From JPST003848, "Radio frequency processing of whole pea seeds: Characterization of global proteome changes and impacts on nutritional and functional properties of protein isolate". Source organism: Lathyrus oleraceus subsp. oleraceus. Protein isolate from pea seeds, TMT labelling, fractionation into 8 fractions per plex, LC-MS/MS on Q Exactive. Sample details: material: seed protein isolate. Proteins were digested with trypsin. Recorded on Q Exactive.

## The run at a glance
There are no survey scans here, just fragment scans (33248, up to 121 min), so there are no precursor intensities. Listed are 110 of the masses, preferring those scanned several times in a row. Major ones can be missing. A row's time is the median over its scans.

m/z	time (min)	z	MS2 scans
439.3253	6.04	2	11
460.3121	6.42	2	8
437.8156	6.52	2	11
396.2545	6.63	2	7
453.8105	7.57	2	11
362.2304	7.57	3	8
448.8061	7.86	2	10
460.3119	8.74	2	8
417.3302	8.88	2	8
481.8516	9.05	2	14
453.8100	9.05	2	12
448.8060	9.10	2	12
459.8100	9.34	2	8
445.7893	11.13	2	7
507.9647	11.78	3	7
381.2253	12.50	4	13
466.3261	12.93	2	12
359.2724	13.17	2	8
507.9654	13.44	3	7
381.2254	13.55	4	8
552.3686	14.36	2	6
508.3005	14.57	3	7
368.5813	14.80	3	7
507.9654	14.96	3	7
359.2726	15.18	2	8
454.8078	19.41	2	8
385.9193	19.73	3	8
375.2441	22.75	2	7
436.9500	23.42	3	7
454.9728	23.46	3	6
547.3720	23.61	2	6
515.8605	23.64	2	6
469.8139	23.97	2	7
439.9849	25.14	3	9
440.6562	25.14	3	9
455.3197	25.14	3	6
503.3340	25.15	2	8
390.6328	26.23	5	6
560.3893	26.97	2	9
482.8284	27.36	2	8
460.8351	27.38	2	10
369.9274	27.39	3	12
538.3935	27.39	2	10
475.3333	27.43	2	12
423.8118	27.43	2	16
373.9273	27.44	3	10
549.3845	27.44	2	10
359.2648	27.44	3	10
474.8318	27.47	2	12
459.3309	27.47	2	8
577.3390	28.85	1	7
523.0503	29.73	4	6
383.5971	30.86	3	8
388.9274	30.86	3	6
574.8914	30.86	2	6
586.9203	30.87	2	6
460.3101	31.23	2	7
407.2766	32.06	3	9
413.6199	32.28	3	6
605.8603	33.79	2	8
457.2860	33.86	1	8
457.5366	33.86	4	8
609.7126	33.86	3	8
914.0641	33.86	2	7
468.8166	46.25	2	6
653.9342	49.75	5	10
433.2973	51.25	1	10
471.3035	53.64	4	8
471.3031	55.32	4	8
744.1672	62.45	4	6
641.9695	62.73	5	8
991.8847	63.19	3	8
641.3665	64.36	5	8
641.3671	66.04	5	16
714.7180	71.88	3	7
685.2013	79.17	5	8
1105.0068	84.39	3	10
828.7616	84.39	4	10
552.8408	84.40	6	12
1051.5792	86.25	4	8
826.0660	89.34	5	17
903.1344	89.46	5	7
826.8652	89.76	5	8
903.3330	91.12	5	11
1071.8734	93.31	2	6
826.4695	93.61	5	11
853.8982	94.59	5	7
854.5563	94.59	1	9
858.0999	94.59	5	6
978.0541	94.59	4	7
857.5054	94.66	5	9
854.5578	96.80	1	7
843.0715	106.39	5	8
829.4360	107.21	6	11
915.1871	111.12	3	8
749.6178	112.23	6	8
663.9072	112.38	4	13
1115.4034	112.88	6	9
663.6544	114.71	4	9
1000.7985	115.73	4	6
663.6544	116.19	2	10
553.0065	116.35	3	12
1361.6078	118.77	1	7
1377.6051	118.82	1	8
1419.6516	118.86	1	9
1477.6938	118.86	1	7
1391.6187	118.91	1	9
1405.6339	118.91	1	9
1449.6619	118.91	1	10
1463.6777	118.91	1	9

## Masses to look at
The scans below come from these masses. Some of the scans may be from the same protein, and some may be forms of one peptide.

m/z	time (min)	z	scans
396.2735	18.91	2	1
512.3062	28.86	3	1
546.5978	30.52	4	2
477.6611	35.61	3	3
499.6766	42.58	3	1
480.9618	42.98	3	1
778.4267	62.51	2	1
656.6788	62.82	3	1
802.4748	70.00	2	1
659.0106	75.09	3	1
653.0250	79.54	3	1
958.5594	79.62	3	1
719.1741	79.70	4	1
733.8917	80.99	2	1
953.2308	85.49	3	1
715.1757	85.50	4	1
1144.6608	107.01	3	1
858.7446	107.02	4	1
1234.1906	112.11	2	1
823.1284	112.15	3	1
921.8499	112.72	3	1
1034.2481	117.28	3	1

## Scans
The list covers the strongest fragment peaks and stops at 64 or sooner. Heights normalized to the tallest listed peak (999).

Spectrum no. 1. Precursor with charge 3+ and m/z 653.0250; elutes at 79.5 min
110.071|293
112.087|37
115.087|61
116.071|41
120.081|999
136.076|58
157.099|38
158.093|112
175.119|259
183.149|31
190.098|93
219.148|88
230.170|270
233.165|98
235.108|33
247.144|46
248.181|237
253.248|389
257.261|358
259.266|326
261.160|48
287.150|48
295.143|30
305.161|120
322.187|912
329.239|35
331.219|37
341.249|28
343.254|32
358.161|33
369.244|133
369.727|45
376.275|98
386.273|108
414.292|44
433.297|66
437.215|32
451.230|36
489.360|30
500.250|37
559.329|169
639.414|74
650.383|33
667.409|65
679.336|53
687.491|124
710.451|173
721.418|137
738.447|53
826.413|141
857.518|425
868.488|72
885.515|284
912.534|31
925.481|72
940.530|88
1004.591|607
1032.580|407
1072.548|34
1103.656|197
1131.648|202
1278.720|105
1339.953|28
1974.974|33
Shortlist:
  (+229.16)-RPPSAFFVFLEDFR (firm, 99%)
From: HMG box domain-containing protein (KIW84_034208, A0A9D4Y281)
Peak labels: F immonium at 120.081; y(2) at 322.187; a(7) at 1004.591; a(6) at 857.518; b(7) at 1032.580; b(6) at 885.515; intact tag at 230.170; y(1) at 175.119; b(8) at 1131.648; a(8) at 1103.656; a(5) at 710.451; y(6) at 826.413; b(5)-NH3 at 721.418; y(2)-NH3 at 305.161; y(1)-NH3 at 158.093; b(1) at 386.273; b(9) at 1278.720; int. FL-CO at 233.165; int. FV-CO at 219.148; a(4) at 639.414; y(7) at 925.481; b(6)-NH3 at 868.488; b(4) at 667.409; b(5) at 738.447; y(5) at 679.336; int. FL at 261.160; int. FV at 247.144; b(5)^2 at 369.727; int. PPSAF at 500.250; R-NH3 immonium at 112.087; y(8) at 1072.548; b(4)-NH3 at 650.383; int. LED at 358.161; y(3) at 437.215; int. FF at 295.143

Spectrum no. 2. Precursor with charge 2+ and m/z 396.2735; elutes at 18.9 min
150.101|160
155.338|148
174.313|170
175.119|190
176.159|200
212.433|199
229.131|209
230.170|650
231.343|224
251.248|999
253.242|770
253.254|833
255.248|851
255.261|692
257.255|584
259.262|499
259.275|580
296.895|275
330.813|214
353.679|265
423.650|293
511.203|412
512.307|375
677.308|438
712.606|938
Shortlist: unknown

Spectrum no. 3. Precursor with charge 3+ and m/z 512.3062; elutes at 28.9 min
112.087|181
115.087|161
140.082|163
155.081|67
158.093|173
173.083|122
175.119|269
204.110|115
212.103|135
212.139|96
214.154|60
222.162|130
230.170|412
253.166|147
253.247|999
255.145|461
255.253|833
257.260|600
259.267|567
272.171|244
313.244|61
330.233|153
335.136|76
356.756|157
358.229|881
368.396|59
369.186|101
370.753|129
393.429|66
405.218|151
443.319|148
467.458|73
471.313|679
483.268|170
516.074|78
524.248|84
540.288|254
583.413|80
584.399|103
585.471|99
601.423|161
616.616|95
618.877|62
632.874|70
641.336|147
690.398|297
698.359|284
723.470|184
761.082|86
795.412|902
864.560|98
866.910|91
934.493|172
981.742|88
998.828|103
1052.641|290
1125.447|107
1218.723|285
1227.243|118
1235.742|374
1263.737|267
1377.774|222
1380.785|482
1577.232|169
Shortlist:
  (+229.16)-QIIRPGTGPNPR (firm, 99%)
From: peptidylprolyl isomerase (KIW84_015691, A0A9D5BRB5)
Peak labels: y(8) at 795.412; b(1) at 358.229; b(2) at 471.313; y(2)-NH3 at 255.145; intact tag at 230.170; a(10) at 1235.742; b(8) at 1052.641; y(7) at 698.359; y(1) at 175.119; b(10) at 1263.737; y(5) at 540.288; y(2) at 272.171; b(4)-NH3 at 723.470; R-NH3 immonium at 112.087; y(1)-NH3 at 158.093; y(9)-NH3 at 934.493; y(4) at 483.268; a(1) at 330.233; a(2) at 443.319; y(6) at 641.336; int. PN at 212.103; b(4)^2 at 370.753; b(3) at 584.399; y(3)-NH3 at 369.186; int. PGTGPN at 524.248; int. PG at 155.081

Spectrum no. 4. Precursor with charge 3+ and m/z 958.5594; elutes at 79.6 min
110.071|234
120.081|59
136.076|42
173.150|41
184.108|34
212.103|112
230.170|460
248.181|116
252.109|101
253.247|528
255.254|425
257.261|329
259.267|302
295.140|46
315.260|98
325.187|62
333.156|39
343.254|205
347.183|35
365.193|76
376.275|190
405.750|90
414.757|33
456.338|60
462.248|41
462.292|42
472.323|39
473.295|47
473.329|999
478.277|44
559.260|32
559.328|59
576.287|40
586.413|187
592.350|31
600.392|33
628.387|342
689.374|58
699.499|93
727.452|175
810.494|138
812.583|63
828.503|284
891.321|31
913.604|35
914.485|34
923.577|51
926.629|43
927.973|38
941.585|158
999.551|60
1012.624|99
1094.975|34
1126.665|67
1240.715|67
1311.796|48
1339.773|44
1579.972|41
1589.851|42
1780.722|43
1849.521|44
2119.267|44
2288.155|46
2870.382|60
Shortlist:
  (+229.16)-LLGDVTIANGGVM(+15.99)PNIHNLLLPK(+229.16) (firm, 99%)
From: Histone H2A (KIW84_057002, A0A9D4X312)
Peak labels: y(2) at 473.329; intact tag at 230.170; b(4) at 628.387; b(6) at 828.503; H immonium at 110.071; b(1) at 343.254; y(1) at 376.275; y(3) at 586.413; b(5) at 727.452; b(7) at 941.585; b(6)-H2O at 810.494; int. PN at 212.103; int. HN at 252.109; b(8) at 1012.624; a(1) at 315.260; y(4) at 699.499; int. NIH at 365.193; b(11) at 1240.715; b(9) at 1126.665; y(5) at 812.583; int. PNI at 325.187; b(2) at 456.338; int. PNIHNL at 689.374; b(7)-H2O at 923.577; int. IHNL at 478.277; b(12) at 1339.773; y(6) at 926.629; int. PNIH at 462.248; int. PNIHN at 576.287; int. PN-CO at 184.108; a(4) at 600.392

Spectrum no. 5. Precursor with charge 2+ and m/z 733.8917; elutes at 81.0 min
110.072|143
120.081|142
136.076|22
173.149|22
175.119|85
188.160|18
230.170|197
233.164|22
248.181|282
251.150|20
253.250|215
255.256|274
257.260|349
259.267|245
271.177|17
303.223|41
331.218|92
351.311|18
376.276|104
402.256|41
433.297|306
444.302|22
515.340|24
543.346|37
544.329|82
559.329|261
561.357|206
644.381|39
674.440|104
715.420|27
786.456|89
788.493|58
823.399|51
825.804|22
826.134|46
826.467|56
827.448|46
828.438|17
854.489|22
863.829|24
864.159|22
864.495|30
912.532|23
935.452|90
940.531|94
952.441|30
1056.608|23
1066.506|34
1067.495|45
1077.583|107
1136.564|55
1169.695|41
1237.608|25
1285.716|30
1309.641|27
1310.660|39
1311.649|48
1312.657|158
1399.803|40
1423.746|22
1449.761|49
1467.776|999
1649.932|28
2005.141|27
Shortlist:
  [+229.1629]-TAIEAAC[+45.9877]MLLR (good, 90%)
From: T-complex protein 1 subunit gamma (KIW84_013250, A0A9D5BJI1)
Peak labels: intact tag at 230.170; b(1) at 331.218; b(7) at 935.452; b(6) at 786.456; y(1) at 175.119; y(10) at 1136.564; y(7) at 823.399; a(1) at 303.223; b(2) at 402.256; b(4) at 644.381; y(8) at 952.441; b(5) at 715.420; b(3) at 515.340; y(2)-NH3 at 271.177

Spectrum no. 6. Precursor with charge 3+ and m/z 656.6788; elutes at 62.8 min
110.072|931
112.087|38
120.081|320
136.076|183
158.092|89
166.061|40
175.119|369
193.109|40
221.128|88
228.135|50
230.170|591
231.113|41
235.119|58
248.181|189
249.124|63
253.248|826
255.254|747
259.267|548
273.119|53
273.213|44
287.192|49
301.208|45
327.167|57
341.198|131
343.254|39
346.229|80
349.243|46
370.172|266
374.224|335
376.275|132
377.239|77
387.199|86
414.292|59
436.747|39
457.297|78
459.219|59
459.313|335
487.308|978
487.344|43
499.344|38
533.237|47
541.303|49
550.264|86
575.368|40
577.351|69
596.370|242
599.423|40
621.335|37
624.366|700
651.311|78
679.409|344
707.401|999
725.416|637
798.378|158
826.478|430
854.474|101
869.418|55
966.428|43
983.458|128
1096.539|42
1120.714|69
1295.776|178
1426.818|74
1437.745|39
Shortlist:
  (+229.16)-GSLHTFLNAFTYPDR (firm, 99%)
From: Peptidase M16C associated domain-containing protein (KIW84_046508, A0A9D4XR61)
Peak labels: b(5)-H2O at 707.401; b(3) at 487.308; H immonium at 110.072; b(4) at 624.366; b(5) at 725.416; intact tag at 230.170; y(1) at 175.119; a(3) at 459.313; b(2) at 374.224; F immonium at 120.081; y(3)-NH3 at 370.172; a(4) at 596.370; Y immonium at 136.076; y(6) at 798.378; y(8) at 983.458; b(6)-H2O at 854.474; y(1)-NH3 at 158.092; int. TF-CO at 221.128; y(4) at 550.264; y(3) at 387.199; a(2) at 346.229; y(5) at 651.311; int. TF at 249.124; y(7) at 869.418; y(2)-NH3 at 273.119; int. LN at 228.135; b(1) at 287.192; b(8)-H2O^2 at 541.303; y(4)-NH3 at 533.237; y(8)-NH3 at 966.428; y(9) at 1096.539; int. TF-H2O at 231.113; b(6)^2 at 436.747; R-NH3 immonium at 112.087

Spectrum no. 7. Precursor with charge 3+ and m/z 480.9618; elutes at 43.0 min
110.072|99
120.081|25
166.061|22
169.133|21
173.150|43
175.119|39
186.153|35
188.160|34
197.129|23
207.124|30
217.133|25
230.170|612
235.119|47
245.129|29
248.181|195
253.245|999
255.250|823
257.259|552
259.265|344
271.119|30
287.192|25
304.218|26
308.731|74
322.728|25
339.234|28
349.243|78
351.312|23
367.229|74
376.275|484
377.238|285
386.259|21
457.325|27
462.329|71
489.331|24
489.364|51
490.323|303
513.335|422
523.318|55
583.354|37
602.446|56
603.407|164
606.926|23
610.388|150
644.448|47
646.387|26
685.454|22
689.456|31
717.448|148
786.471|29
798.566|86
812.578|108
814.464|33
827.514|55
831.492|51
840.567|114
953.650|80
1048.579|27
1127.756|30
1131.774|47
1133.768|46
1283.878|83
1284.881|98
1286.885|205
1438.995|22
Shortlist:
  (+229.16)-FILNNPHK(+229.16) (firm, 99%)
From: Peptidase M16C associated domain-containing protein (KIW84_046508, A0A9D4XR61)
Peak labels: intact tag at 230.170; y(1) at 376.275; y(2) at 513.335; b(2) at 490.323; b(1) at 377.238; b(3) at 603.407; y(3) at 610.388; b(4) at 717.448; H immonium at 110.072; a(1) at 349.243; a(2) at 462.329; b(5) at 831.492; b(5)-NH3 at 814.464; a(4) at 689.456; b(7)-NH3 at 1048.579; F immonium at 120.081
Likely also present: (+229.16)-GK(+229.16)PVLLK(+229.16) (3+, m/z 481.34): y(3) at 602.446; b(2) at 644.448; y(5) at 798.566; b(4) at 840.567; b(5) at 953.650

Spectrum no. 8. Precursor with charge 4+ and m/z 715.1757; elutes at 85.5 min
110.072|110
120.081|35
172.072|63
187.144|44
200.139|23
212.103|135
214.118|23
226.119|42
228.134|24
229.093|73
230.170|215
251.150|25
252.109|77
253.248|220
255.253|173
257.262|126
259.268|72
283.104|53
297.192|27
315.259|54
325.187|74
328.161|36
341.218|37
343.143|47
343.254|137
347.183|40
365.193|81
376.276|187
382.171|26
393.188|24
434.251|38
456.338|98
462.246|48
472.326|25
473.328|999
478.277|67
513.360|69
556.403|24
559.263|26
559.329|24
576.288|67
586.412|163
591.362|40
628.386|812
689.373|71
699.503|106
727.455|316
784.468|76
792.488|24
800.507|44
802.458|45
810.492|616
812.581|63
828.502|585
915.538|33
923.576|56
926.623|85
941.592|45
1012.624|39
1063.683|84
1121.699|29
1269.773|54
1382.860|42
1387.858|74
Compared with scan 4, the neutral mass is about 15.98 Da lighter. The peaks in common include scan 4's b(7), b(8), y(1), y(2), y(3), y(4), y(5) and y(6).
Shortlist:
  (+229.16)-LLGDVTIANGGVMPNIHNLLLPK(+229.16) (firm, 99%)
From: Histone H2A (KIW84_057002, A0A9D4X312)
Peak labels: y(2) at 473.328; b(4) at 628.386; b(6)-H2O at 810.492; b(6) at 828.502; b(5) at 727.455; intact tag at 230.170; y(1) at 376.276; y(3) at 586.412; b(1) at 343.254; int. PN at 212.103; H immonium at 110.072; y(4) at 699.503; b(2) at 456.338; y(6) at 926.623; y(7) at 1063.683; int. NIH at 365.193; int. HN at 252.109; int. PNI at 325.187; y(10) at 1387.858; int. NGG at 229.093; int. PNIHNL at 689.373; b(3) at 513.360; int. IHNL at 478.277; int. PNIHN at 576.288; int. NG at 172.072; y(5) at 812.581; b(7)-H2O at 923.576; a(1) at 315.259; int. PNIH at 462.246; int. MPN at 343.143; b(7) at 941.592; a(6) at 800.507; b(8) at 1012.624; int. NLL at 341.218; int. NGGV at 328.161; int. IH at 251.150; int. NI at 228.134; int. GGV at 214.118; int. NI-CO at 200.139

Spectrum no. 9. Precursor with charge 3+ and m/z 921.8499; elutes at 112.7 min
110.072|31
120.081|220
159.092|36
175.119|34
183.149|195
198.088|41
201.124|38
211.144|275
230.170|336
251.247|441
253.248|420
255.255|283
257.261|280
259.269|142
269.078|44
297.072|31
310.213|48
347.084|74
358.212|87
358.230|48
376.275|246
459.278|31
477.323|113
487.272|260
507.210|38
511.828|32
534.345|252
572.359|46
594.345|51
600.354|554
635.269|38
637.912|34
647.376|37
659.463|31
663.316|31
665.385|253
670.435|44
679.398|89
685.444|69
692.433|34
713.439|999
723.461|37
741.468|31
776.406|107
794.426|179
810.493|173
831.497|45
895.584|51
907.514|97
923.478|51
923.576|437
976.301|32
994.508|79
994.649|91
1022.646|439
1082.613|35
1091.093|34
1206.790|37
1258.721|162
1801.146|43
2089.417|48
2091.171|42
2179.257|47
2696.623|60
Shortlist:
  [+229.1629]-QELLPLVPLFC[+45.9877]QSLLEMGTK[+229.1629] (good, 90%)
From: Peptidase M16C associated domain-containing protein (KIW84_046508, A0A9D4XR61)
Peak labels: b(4) at 713.439; b(3) at 600.354; b(7) at 1022.646; b(6) at 923.576; intact tag at 230.170; int. LP at 211.144; b(2) at 487.272; y(4) at 665.385; y(3) at 534.345; y(1) at 376.275; F immonium at 120.081; int. LP-CO at 183.149; y(5) at 794.426; b(5) at 810.493; y(2) at 477.323; y(6) at 907.514; a(7) at 994.649; int. PLF at 358.212; a(4) at 685.444; a(6) at 895.584; int. PLV at 310.213; b(1) at 358.230; a(3) at 572.359; int. FC[+45.9877]-CO at 269.078; int. PLFC[+45.9877]Q at 635.269; int. SL at 201.124; int. PLFC[+45.9877] at 507.210; y(4)-H2O at 647.376; int. FC[+45.9877] at 297.072; a(2) at 459.278

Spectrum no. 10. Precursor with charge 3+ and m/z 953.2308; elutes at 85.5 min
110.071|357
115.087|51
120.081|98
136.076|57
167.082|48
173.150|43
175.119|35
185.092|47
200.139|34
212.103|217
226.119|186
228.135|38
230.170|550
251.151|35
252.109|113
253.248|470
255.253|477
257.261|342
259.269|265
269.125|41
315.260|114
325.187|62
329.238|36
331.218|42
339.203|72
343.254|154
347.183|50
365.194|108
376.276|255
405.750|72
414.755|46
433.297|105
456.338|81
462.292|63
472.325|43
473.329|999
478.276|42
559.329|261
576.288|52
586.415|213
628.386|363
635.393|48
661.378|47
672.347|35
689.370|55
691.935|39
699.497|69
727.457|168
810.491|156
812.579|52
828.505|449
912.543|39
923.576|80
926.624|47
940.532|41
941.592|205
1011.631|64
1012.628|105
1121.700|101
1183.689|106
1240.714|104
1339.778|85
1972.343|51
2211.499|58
The same neutral mass as scan 8, in a different charge state and at about the same time. Recurring here: scan 8's b(7), b(8), y(1), y(2), y(3), y(4), y(5) and y(6).
Shortlist:
  (+229.16)-LLGDVTIANGGVMPNIHNLLLPK(+229.16) (firm, 99%)
From: Histone H2A (KIW84_057002, A0A9D4X312)
Peak labels: y(2) at 473.329; intact tag at 230.170; b(6) at 828.505; b(4) at 628.386; H immonium at 110.071; y(1) at 376.276; int. PN at 212.103; y(3) at 586.415; b(7) at 941.592; b(5) at 727.457; b(6)-H2O at 810.491; b(1) at 343.254; a(1) at 315.260; int. HN at 252.109; int. NIH at 365.194; b(10) at 1183.689; b(8) at 1012.628; b(11) at 1240.714; b(12) at 1339.778; b(2) at 456.338; b(7)-H2O at 923.576; y(4) at 699.497; int. PNI at 325.187; int. PNIHNL at 689.370; int. PNIHN at 576.288; y(5) at 812.579; y(6) at 926.624; int. IHNL at 478.276; int. NI at 228.135; int. IH at 251.151; int. NI-CO at 200.139

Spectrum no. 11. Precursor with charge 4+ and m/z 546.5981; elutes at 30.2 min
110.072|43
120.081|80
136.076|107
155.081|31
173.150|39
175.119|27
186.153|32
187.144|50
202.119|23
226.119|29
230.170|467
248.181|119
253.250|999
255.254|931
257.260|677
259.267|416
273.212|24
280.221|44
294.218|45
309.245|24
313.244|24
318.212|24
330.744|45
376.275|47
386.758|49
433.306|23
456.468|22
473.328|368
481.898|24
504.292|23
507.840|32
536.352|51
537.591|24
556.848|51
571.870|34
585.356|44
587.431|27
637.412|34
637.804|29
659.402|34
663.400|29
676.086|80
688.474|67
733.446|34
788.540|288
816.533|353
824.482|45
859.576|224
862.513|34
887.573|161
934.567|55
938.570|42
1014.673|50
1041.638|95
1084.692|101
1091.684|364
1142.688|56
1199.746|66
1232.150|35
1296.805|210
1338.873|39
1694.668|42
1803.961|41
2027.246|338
Shortlist:
  (+229.16)-K(+229.16)TQAPGAGPSK(+229.16)PK(+229.16) (firm, 99%)
From: T-complex protein 1 subunit gamma (KIW84_013250, A0A9D5BJI1)
Peak labels: intact tag at 230.170; y(2) at 473.328; b(3) at 816.533; a(3) at 788.540; a(4) at 859.576; y(9) at 1296.805; b(4) at 887.573; b(6) at 1041.638; b(2) at 688.474; y(8) at 1199.746; y(6)^2 at 536.352; b(7)^2 at 556.848; y(5) at 1014.673; y(1) at 376.275; b(1)^2 at 294.218; b(8)^2 at 585.356; y(7)^2 at 571.870; y(5)^2 at 507.840; int. APG at 226.119; b(1) at 587.431

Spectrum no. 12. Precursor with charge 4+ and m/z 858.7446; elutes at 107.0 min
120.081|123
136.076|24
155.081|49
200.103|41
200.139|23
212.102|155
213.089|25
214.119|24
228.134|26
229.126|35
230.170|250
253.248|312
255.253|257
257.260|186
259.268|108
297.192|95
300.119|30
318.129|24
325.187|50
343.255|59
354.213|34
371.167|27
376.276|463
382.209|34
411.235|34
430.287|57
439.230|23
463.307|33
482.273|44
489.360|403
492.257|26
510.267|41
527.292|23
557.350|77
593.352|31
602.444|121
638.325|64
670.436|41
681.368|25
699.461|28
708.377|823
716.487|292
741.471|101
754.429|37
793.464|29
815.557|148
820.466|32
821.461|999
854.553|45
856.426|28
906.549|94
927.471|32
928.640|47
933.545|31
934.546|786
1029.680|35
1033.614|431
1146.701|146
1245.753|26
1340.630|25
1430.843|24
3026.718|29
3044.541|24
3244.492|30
Shortlist:
  (+229.16)-LSYDLIVLPGGLGGAQAFANSETLVNLLK(+229.16) (firm, 99%)
From: Protein DJ-1 B (KIW84_056706, A0A9D4X3Y5)
Peak labels: b(5) at 821.461; b(4) at 708.377; b(6) at 934.546; y(1) at 376.276; b(7) at 1033.614; y(2) at 489.360; y(4) at 716.487; intact tag at 230.170; int. PGG at 212.102; y(5) at 815.557; b(8) at 1146.701; F immonium at 120.081; y(3) at 602.444; a(6) at 906.549; b(1) at 343.255; b(2) at 430.287; int. LPGG at 325.187; int. PG at 155.081; y(6) at 928.640; int. AQ at 200.103; y(7) at 1029.680; int. PGGLG at 382.209; b(3) at 593.352; int. SET-H2O at 300.119; a(5) at 793.464; y(4)-NH3 at 699.461; y(9) at 1245.753; int. NL at 228.134; int. SET at 318.129; Y immonium at 136.076; int. VN at 214.119; y(11) at 1430.843; int. NL-CO at 200.139; int. PGGLGG at 439.230

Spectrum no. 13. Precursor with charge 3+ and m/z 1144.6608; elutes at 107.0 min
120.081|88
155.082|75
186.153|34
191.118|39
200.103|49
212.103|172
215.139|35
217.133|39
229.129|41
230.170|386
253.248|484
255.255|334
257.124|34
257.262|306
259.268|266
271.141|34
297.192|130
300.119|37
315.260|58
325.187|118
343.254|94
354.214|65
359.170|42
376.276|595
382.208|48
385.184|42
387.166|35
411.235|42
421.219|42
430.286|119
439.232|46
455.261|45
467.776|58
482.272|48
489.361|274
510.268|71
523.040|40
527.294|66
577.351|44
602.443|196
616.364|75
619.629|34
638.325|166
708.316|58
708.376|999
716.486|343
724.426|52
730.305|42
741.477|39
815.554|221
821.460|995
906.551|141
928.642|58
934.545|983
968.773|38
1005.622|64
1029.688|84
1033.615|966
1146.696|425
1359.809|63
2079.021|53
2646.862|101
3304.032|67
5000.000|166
Same neutral mass as scan 12, at another charge and at about the same time. Shared peaks include scan 12's b(8), y(1), y(2), y(3), y(4), y(5), y(6) and y(7).
Shortlist:
  (+229.16)-LSYDLIVLPGGLGGAQAFANSETLVNLLK(+229.16) (firm, 99%)
From: Protein DJ-1 B (KIW84_056706, A0A9D4X3Y5)
Peak labels: b(4) at 708.376; b(5) at 821.460; b(6) at 934.545; b(7) at 1033.615; y(1) at 376.276; b(8) at 1146.696; intact tag at 230.170; y(4) at 716.486; y(2) at 489.361; y(5) at 815.554; y(3) at 602.443; int. PGG at 212.103; a(6) at 906.551; b(2) at 430.286; int. LPGG at 325.187; b(1) at 343.254; F immonium at 120.081; y(7) at 1029.688; int. PG at 155.082; a(7) at 1005.622; y(10) at 1359.809; a(1) at 315.260; y(6) at 928.642; int. AQ at 200.103; int. PGGLG at 382.208; int. PGGLGG at 439.232; int. TL at 215.139; int. AQA at 271.141; int. GAQ at 257.124

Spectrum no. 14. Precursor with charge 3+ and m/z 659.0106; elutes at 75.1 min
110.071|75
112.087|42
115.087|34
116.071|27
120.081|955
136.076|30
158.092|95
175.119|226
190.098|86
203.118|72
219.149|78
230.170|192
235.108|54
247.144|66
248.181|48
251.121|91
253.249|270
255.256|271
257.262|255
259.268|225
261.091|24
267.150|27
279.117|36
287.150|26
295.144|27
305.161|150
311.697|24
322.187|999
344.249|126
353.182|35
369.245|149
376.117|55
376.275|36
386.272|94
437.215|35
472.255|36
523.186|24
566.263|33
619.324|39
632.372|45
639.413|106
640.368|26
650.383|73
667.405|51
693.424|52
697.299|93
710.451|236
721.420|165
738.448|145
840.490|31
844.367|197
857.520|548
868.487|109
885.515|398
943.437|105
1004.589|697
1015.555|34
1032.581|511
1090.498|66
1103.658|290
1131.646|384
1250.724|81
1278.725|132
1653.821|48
Shortlist:
  (+229.16)-RPPSAFFVFMEDFR (firm, 99%)
From: a variant or close relative of HMG box domain-containing protein (KIW84_034208, A0A9D4Y281)
Peak labels: y(2) at 322.187; F immonium at 120.081; a(7) at 1004.589; a(6) at 857.520; b(7) at 1032.581; b(6) at 885.515; b(8) at 1131.646; a(8) at 1103.658; a(5) at 710.451; y(1) at 175.119; y(6) at 844.367; intact tag at 230.170; b(5)-NH3 at 721.420; y(2)-NH3 at 305.161; b(5) at 738.448; b(9) at 1278.725; b(6)-NH3 at 868.487; a(4) at 639.413; y(7) at 943.437; y(1)-NH3 at 158.092; b(1) at 386.272; y(5) at 697.299; int. FM-CO at 251.121; a(9) at 1250.724; int. FV-CO at 219.149; b(4)-NH3 at 650.383; y(8) at 1090.498; int. FV at 247.144; int. MED at 376.117; b(4) at 667.405; b(12) at 1653.821; R-NH3 immonium at 112.087; int. FM at 279.117; y(3) at 437.215; int. PPSA at 353.182; b(7)-NH3 at 1015.555; y(4) at 566.263; int. FF at 295.144; int. FF-CO at 267.150; int. ME at 261.091; int. FMED at 523.186

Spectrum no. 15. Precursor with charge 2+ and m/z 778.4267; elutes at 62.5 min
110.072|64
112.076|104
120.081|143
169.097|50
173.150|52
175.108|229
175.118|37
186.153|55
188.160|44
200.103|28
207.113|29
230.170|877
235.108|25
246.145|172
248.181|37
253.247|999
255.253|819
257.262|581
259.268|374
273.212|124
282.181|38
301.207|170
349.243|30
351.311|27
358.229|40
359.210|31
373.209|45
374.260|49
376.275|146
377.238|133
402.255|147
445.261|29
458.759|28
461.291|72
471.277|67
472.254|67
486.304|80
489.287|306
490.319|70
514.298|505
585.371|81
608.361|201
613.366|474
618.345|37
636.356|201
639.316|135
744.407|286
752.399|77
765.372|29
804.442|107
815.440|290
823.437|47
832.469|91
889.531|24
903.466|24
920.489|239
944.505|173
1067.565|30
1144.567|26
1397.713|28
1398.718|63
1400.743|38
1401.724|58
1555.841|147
Shortlist:
  [+229.1629]-ATSFPALC[+45.9877]NK[+229.1629] (good, 90%)
From: Protein DJ-1 B (KIW84_056706, A0A9D4X3Y5)
Peak labels: intact tag at 230.170; b(3) at 489.287; y(6) at 920.489; b(4) at 636.356; a(4) at 608.361; b(1) at 301.207; b(2) at 402.255; p at 1555.841; y(1) at 376.275; F immonium at 120.081; y(3) at 639.316; a(1) at 273.212; b(6) at 804.442; y(4) at 752.399; a(3) at 461.291; y(2) at 490.319; b(3)-H2O at 471.277; a(2) at 374.260; y(5) at 823.437; int. PAL at 282.181; b(4)-H2O at 618.345; y(7) at 1067.565; y(6)-NH3 at 903.466

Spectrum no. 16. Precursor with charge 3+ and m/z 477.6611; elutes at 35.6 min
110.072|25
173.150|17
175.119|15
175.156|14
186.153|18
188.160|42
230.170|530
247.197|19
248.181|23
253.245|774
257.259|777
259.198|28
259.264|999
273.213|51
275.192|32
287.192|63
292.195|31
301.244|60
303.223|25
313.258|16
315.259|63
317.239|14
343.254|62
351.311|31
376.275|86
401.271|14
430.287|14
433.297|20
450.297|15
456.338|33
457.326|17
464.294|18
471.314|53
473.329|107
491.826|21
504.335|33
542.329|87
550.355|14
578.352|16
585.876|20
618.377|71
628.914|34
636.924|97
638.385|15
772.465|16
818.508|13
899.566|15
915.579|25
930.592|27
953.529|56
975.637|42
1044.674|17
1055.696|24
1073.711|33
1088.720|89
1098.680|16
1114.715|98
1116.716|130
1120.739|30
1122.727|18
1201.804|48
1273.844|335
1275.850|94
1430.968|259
Shortlist:
  (+229.16)-LLK(+229.16)QGGK(+229.16) (fair, 65%)
From: Transcription factor (KIW84_031897, A0A9D5AVW6), if the peptide is right
Peak labels: intact tag at 230.170; p at 1430.968; y(6) at 1088.720; y(1) at 376.275; y(4) at 618.377; a(1) at 315.259; b(1) at 343.254; y(5) at 975.637; b(2) at 456.338; b(6) at 1055.696; y(2) at 433.297

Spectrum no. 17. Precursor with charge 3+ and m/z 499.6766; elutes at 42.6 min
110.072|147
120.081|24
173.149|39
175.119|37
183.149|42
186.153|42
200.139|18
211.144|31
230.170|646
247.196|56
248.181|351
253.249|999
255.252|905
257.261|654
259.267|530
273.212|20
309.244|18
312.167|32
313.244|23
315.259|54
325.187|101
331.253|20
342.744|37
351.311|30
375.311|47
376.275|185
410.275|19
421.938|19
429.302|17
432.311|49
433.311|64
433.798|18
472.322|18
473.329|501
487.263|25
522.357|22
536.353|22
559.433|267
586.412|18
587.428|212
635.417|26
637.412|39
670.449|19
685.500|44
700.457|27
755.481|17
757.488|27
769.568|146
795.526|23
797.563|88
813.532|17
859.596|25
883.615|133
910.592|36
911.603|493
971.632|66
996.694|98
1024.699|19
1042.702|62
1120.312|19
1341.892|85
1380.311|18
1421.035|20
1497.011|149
Shortlist:
  (+229.16)-K(+229.16)PINIPK(+229.16) (tentative, 50%)
  (+229.16)-K(+229.16)PLNLPK(+229.16) (tentative, 50%)
These differ only by I and L, which have the same mass.
From: CG-1 domain-containing protein (KIW84_014397, A0A9D5BN03)
Peak labels under the best match: intact tag at 230.170; y(2) at 473.329; b(4) at 911.603; a(1) at 559.433; b(1) at 587.428; y(1) at 376.275; p at 1497.011; a(3) at 769.568; a(4) at 883.615; int. PIN at 325.187; a(5) at 996.694; b(3) at 797.563; b(2)^2 at 342.744; y(6) at 910.592; y(4) at 700.457; b(5) at 1024.699; y(3) at 586.412; y(5) at 813.532

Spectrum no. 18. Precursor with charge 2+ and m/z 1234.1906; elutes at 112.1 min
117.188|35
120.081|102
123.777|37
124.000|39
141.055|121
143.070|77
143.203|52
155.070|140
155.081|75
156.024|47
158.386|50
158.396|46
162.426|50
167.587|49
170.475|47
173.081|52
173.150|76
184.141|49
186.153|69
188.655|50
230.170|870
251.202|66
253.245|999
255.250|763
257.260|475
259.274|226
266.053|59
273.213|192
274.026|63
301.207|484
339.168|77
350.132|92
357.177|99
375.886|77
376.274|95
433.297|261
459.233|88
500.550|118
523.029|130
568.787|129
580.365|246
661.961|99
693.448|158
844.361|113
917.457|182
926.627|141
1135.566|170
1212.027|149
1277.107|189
Shortlist:
  (+229.16)-APGTTMEFAVAIVEQLFGK(+229.16) (good, 90%)
From: Protein DJ-1 B (KIW84_056706, A0A9D4X3Y5)
Peak labels: intact tag at 230.170; b(1) at 301.207; y(2) at 433.297; y(3) at 580.365; a(1) at 273.213; b(7) at 917.457; b(9) at 1135.566; y(4) at 693.448; F immonium at 120.081; int. VEQ at 357.177; y(1) at 376.274; int. VEQ-H2O at 339.168

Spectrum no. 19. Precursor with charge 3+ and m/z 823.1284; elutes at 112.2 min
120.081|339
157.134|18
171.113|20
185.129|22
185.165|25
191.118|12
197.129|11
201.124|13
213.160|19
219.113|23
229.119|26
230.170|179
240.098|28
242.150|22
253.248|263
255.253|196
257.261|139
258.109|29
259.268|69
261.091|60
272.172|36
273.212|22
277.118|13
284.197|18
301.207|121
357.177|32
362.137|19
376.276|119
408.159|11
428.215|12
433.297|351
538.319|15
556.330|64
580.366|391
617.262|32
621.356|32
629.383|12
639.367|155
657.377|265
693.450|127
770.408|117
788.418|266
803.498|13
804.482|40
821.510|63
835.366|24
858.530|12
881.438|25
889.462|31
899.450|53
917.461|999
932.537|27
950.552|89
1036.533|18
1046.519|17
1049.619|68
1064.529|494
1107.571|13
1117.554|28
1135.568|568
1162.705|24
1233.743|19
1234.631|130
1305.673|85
The same neutral mass as scan 18, at another charge and at about the same time. Recurring here: that scan's b(1), b(7), b(9), y(1), y(2), y(3) and y(4).
Shortlist:
  (+229.16)-APGTTMEFAVAIVEQLFGK(+229.16) (firm, 99%)
From: Protein DJ-1 B (KIW84_056706, A0A9D4X3Y5)
Peak labels: b(7) at 917.461; b(9) at 1135.568; b(8) at 1064.529; y(3) at 580.366; y(2) at 433.297; F immonium at 120.081; b(6) at 788.418; b(5) at 657.377; intact tag at 230.170; b(5)-H2O at 639.367; b(10) at 1234.631; y(4) at 693.450; b(1) at 301.207; y(1) at 376.276; b(6)-H2O at 770.408; y(6) at 950.552; b(11) at 1305.673; y(7) at 1049.619; b(4) at 556.330; y(5) at 821.510; int. ME at 261.091; b(7)-H2O at 899.450; y(5)-NH3 at 804.482; int. PGTTME at 617.262; int. VEQ at 357.177; a(7) at 889.462; int. EQ at 258.109; b(9)-H2O at 1117.554; int. EQ-H2O at 240.098; y(6)-H2O at 932.537; int. VE at 229.119; int. IV-CO at 185.165; y(8) at 1162.705; int. FA at 219.113; int. AI at 185.129; a(1) at 273.212; int. QL at 242.150; int. AV at 171.113; int. IV at 213.160; y(9) at 1233.743; int. TME at 362.137; int. VAI at 284.197; a(8) at 1036.533; int. AI-CO at 157.134; b(8)-H2O at 1046.519; b(4)-H2O at 538.319; int. EF at 277.118; int. VE-CO at 201.124; a(9) at 1107.571; a(5) at 629.383; int. FA-CO at 191.118; int. MEF at 408.159

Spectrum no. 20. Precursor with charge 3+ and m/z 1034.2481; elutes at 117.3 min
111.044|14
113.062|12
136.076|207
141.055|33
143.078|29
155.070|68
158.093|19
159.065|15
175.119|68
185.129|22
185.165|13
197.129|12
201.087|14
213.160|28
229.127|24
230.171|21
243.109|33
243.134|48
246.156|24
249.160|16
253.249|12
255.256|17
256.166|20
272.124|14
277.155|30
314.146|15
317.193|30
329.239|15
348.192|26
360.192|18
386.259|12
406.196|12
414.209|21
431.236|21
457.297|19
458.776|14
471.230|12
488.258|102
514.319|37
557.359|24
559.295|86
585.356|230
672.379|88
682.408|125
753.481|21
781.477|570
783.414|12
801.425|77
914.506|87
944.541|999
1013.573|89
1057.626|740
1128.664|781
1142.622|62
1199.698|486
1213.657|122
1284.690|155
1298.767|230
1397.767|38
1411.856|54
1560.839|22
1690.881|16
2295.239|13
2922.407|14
Shortlist:
  (+229.16)-VGAGAPVYLAAVLEYLAAEVLELAGNAAR (firm, 99%)
From: Histone H2A (KIW84_057002, A0A9D4X312)
Peak labels: b(8) at 944.541; b(10) at 1128.664; b(9) at 1057.626; b(7) at 781.477; b(11) at 1199.698; b(5) at 585.356; b(12) at 1298.767; Y immonium at 136.076; y(13) at 1284.690; b(6) at 682.408; y(12) at 1213.657; y(5) at 488.258; y(10) at 1013.573; y(7) at 672.379; y(9) at 914.506; y(6) at 559.295; y(8) at 801.425; y(1) at 175.119; y(11) at 1142.622; b(13) at 1411.856; int. LE at 243.134; y(14) at 1397.767; b(4) at 514.319; int. AGN at 243.109; y(3) at 317.193; int. YL at 277.155; int. VL at 213.160; int. YLA at 348.192; y(2) at 246.156; a(5) at 557.359; y(2)-NH3 at 229.127; y(15) at 1560.839; int. LA at 185.129; a(7) at 753.481; y(4) at 431.236; y(4)-NH3 at 414.209; intact tag at 230.171; int. LAA at 256.166; y(1)-NH3 at 158.093; b(3) at 457.297; int. PVY at 360.192; int. YL-CO at 249.160; int. AGNA at 314.146; b(1) at 329.239; int. AE at 201.087; int. AAE at 272.124; int. VL-CO at 185.165; int. LEY at 406.196; int. PV at 197.129; y(8)-H2O at 783.414; y(5)-NH3 at 471.230; b(2) at 386.259

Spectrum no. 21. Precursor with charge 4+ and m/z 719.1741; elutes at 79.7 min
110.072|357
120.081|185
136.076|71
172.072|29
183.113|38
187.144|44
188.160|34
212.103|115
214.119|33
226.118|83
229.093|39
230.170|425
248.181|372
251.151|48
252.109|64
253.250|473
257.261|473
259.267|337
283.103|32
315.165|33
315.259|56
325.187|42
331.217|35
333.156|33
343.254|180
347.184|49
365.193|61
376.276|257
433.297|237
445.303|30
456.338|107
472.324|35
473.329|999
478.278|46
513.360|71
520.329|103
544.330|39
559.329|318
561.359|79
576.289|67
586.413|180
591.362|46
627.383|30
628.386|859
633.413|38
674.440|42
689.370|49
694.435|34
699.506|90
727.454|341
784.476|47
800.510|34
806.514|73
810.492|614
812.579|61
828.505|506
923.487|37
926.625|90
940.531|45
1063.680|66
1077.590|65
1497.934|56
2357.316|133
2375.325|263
Same neutral mass as scan 4, at another charge and at about the same time. Shared peaks include that scan's b(4), b(5), b(6), y(1), y(2), y(3), y(5) and y(6).
Shortlist:
  (+229.16)-LLGDVTIANGGVM(+15.99)PNIHNLLLPK(+229.16) (firm, 99%)
From: Histone H2A (KIW84_057002, A0A9D4X312)
Peak labels: y(2) at 473.329; b(4) at 628.386; b(6)-H2O at 810.492; b(6) at 828.505; intact tag at 230.170; H immonium at 110.072; b(5) at 727.454; y(1) at 376.276; b(1) at 343.254; y(3) at 586.413; int. PN at 212.103; b(2) at 456.338; y(6) at 926.625; b(3) at 513.360; int. PNIHN at 576.289; y(7) at 1063.680; int. HN at 252.109; int. NIH at 365.193; y(5) at 812.579; a(1) at 315.259; int. PNIHNL at 689.370; int. IH at 251.151; int. IHNL at 478.278; int. PNI at 325.187; int. NGG at 229.093; y(10)^2 at 694.435; a(6) at 800.510; int. GGV at 214.119; int. NG at 172.072

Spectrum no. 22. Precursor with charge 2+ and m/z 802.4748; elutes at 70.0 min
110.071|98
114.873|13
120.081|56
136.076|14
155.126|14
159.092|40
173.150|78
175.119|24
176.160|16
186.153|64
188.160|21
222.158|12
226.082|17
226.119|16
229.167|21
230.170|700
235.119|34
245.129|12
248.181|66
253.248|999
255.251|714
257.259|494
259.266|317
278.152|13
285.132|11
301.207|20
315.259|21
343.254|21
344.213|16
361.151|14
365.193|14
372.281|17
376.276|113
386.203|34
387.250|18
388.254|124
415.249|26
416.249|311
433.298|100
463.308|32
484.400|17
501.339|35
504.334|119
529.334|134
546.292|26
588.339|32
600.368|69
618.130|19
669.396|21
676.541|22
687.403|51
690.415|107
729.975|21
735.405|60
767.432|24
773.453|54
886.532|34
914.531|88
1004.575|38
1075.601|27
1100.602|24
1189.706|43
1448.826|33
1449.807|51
Shortlist:
  (+229.16)-WIASNLWAGK(+229.16) (firm, 99%)
From: Protein STRICTOSIDINE SYNTHASE-LIKE 10 (KIW84_032596, A0A9D4XUP5)
Peak labels: intact tag at 230.170; b(1) at 416.249; b(2) at 529.334; a(1) at 388.254; y(3) at 504.334; y(1) at 376.276; y(4) at 690.415; y(2) at 433.298; b(6) at 914.531; b(3) at 600.368; b(4) at 687.403; W immonium at 159.092; y(7) at 1004.575; a(2) at 501.339; a(6) at 886.532; int. IASN at 386.203; y(8) at 1075.601; b(7) at 1100.602; b(4)-H2O at 669.396

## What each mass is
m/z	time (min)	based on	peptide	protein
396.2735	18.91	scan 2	unassigned	-
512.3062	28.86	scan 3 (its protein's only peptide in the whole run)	(+229.16)-QIIRPGTGPNPR	peptidylprolyl isomerase (A0A9D5BRB5) (rests on one peptide)
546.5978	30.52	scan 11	(+229.16)-K(+229.16)TQAPGAGPSK(+229.16)PK(+229.16)	T-complex protein 1 subunit gamma (A0A9D5BJI1)
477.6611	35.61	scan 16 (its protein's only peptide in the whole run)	(+229.16)-LLK(+229.16)QGGK(+229.16) (uncertain)	Transcription factor (A0A9D5AVW6), if the peptide is right (rests on one peptide)
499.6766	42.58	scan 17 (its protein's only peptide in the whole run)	(+229.16)-K(+229.16)PINIPK(+229.16) (I or L uncertain)	CG-1 domain-containing protein (A0A9D5BN03) (rests on one peptide)
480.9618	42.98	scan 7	(+229.16)-FILNNPHK(+229.16)	Peptidase M16C associated domain-containing protein (A0A9D4XR61)
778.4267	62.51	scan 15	[+229.1629]-ATSFPALC[+45.9877]NK[+229.1629]	Protein DJ-1 B (A0A9D4X3Y5)
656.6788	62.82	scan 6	(+229.16)-GSLHTFLNAFTYPDR	Peptidase M16C associated domain-containing protein (A0A9D4XR61)
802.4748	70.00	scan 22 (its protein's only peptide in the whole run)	(+229.16)-WIASNLWAGK(+229.16)	Protein STRICTOSIDINE SYNTHASE-LIKE 10 (A0A9D4XUP5) (rests on one peptide)
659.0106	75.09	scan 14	(+229.16)-RPPSAFFVFMEDFR	a variant or close relative of HMG box domain-containing protein (A0A9D4Y281)
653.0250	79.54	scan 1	(+229.16)-RPPSAFFVFLEDFR	HMG box domain-containing protein (A0A9D4Y281)
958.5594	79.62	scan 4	(+229.16)-LLGDVTIANGGVM(+15.99)PNIHNLLLPK(+229.16)	Histone H2A (A0A9D4X312)
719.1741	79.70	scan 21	(+229.16)-LLGDVTIANGGVM(+15.99)PNIHNLLLPK(+229.16)	Histone H2A (A0A9D4X312)
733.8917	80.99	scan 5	[+229.1629]-TAIEAAC[+45.9877]MLLR	T-complex protein 1 subunit gamma (A0A9D5BJI1)
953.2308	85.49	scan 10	(+229.16)-LLGDVTIANGGVMPNIHNLLLPK(+229.16)	Histone H2A (A0A9D4X312)
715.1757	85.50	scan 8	(+229.16)-LLGDVTIANGGVMPNIHNLLLPK(+229.16)	Histone H2A (A0A9D4X312)
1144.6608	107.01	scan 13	(+229.16)-LSYDLIVLPGGLGGAQAFANSETLVNLLK(+229.16)	Protein DJ-1 B (A0A9D4X3Y5)
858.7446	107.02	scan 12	(+229.16)-LSYDLIVLPGGLGGAQAFANSETLVNLLK(+229.16)	Protein DJ-1 B (A0A9D4X3Y5)
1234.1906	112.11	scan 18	(+229.16)-APGTTMEFAVAIVEQLFGK(+229.16)	Protein DJ-1 B (A0A9D4X3Y5)
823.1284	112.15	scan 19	(+229.16)-APGTTMEFAVAIVEQLFGK(+229.16)	Protein DJ-1 B (A0A9D4X3Y5)
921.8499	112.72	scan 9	[+229.1629]-QELLPLVPLFC[+45.9877]QSLLEMGTK[+229.1629]	Peptidase M16C associated domain-containing protein (A0A9D4XR61)
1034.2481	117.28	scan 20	(+229.16)-VGAGAPVYLAAVLEYLAAEVLELAGNAAR	Histone H2A (A0A9D4X312)

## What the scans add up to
- Scans 1 and 14: 2 peptides of HMG box domain-containing protein (KIW84_034208, A0A9D4Y281) or of its close relatives.
- Scans 4, 8, 10, 20 and 21: 2 peptides of Histone H2A (KIW84_057002, A0A9D4X312). These scans cover residues 74-102 and 127-149 of its 162 residues.
- Scans 5 and 11: 2 peptides of T-complex protein 1 subunit gamma (KIW84_013250, A0A9D5BJI1). These scans cover residues 508-518 and 528-540 of its 555 residues.
- Scans 6, 7 and 9: 3 peptides of Peptidase M16C associated domain-containing protein (KIW84_046508, A0A9D4XR61). These scans cover residues 172-186, 538-545 and 657-676 of its 1065 residues.
- Scans 12, 13, 15, 18 and 19: 3 peptides of Protein DJ-1 B (KIW84_056706, A0A9D4X3Y5). These scans cover residues 200-218, 314-342 and 373-382 of its 437 residues.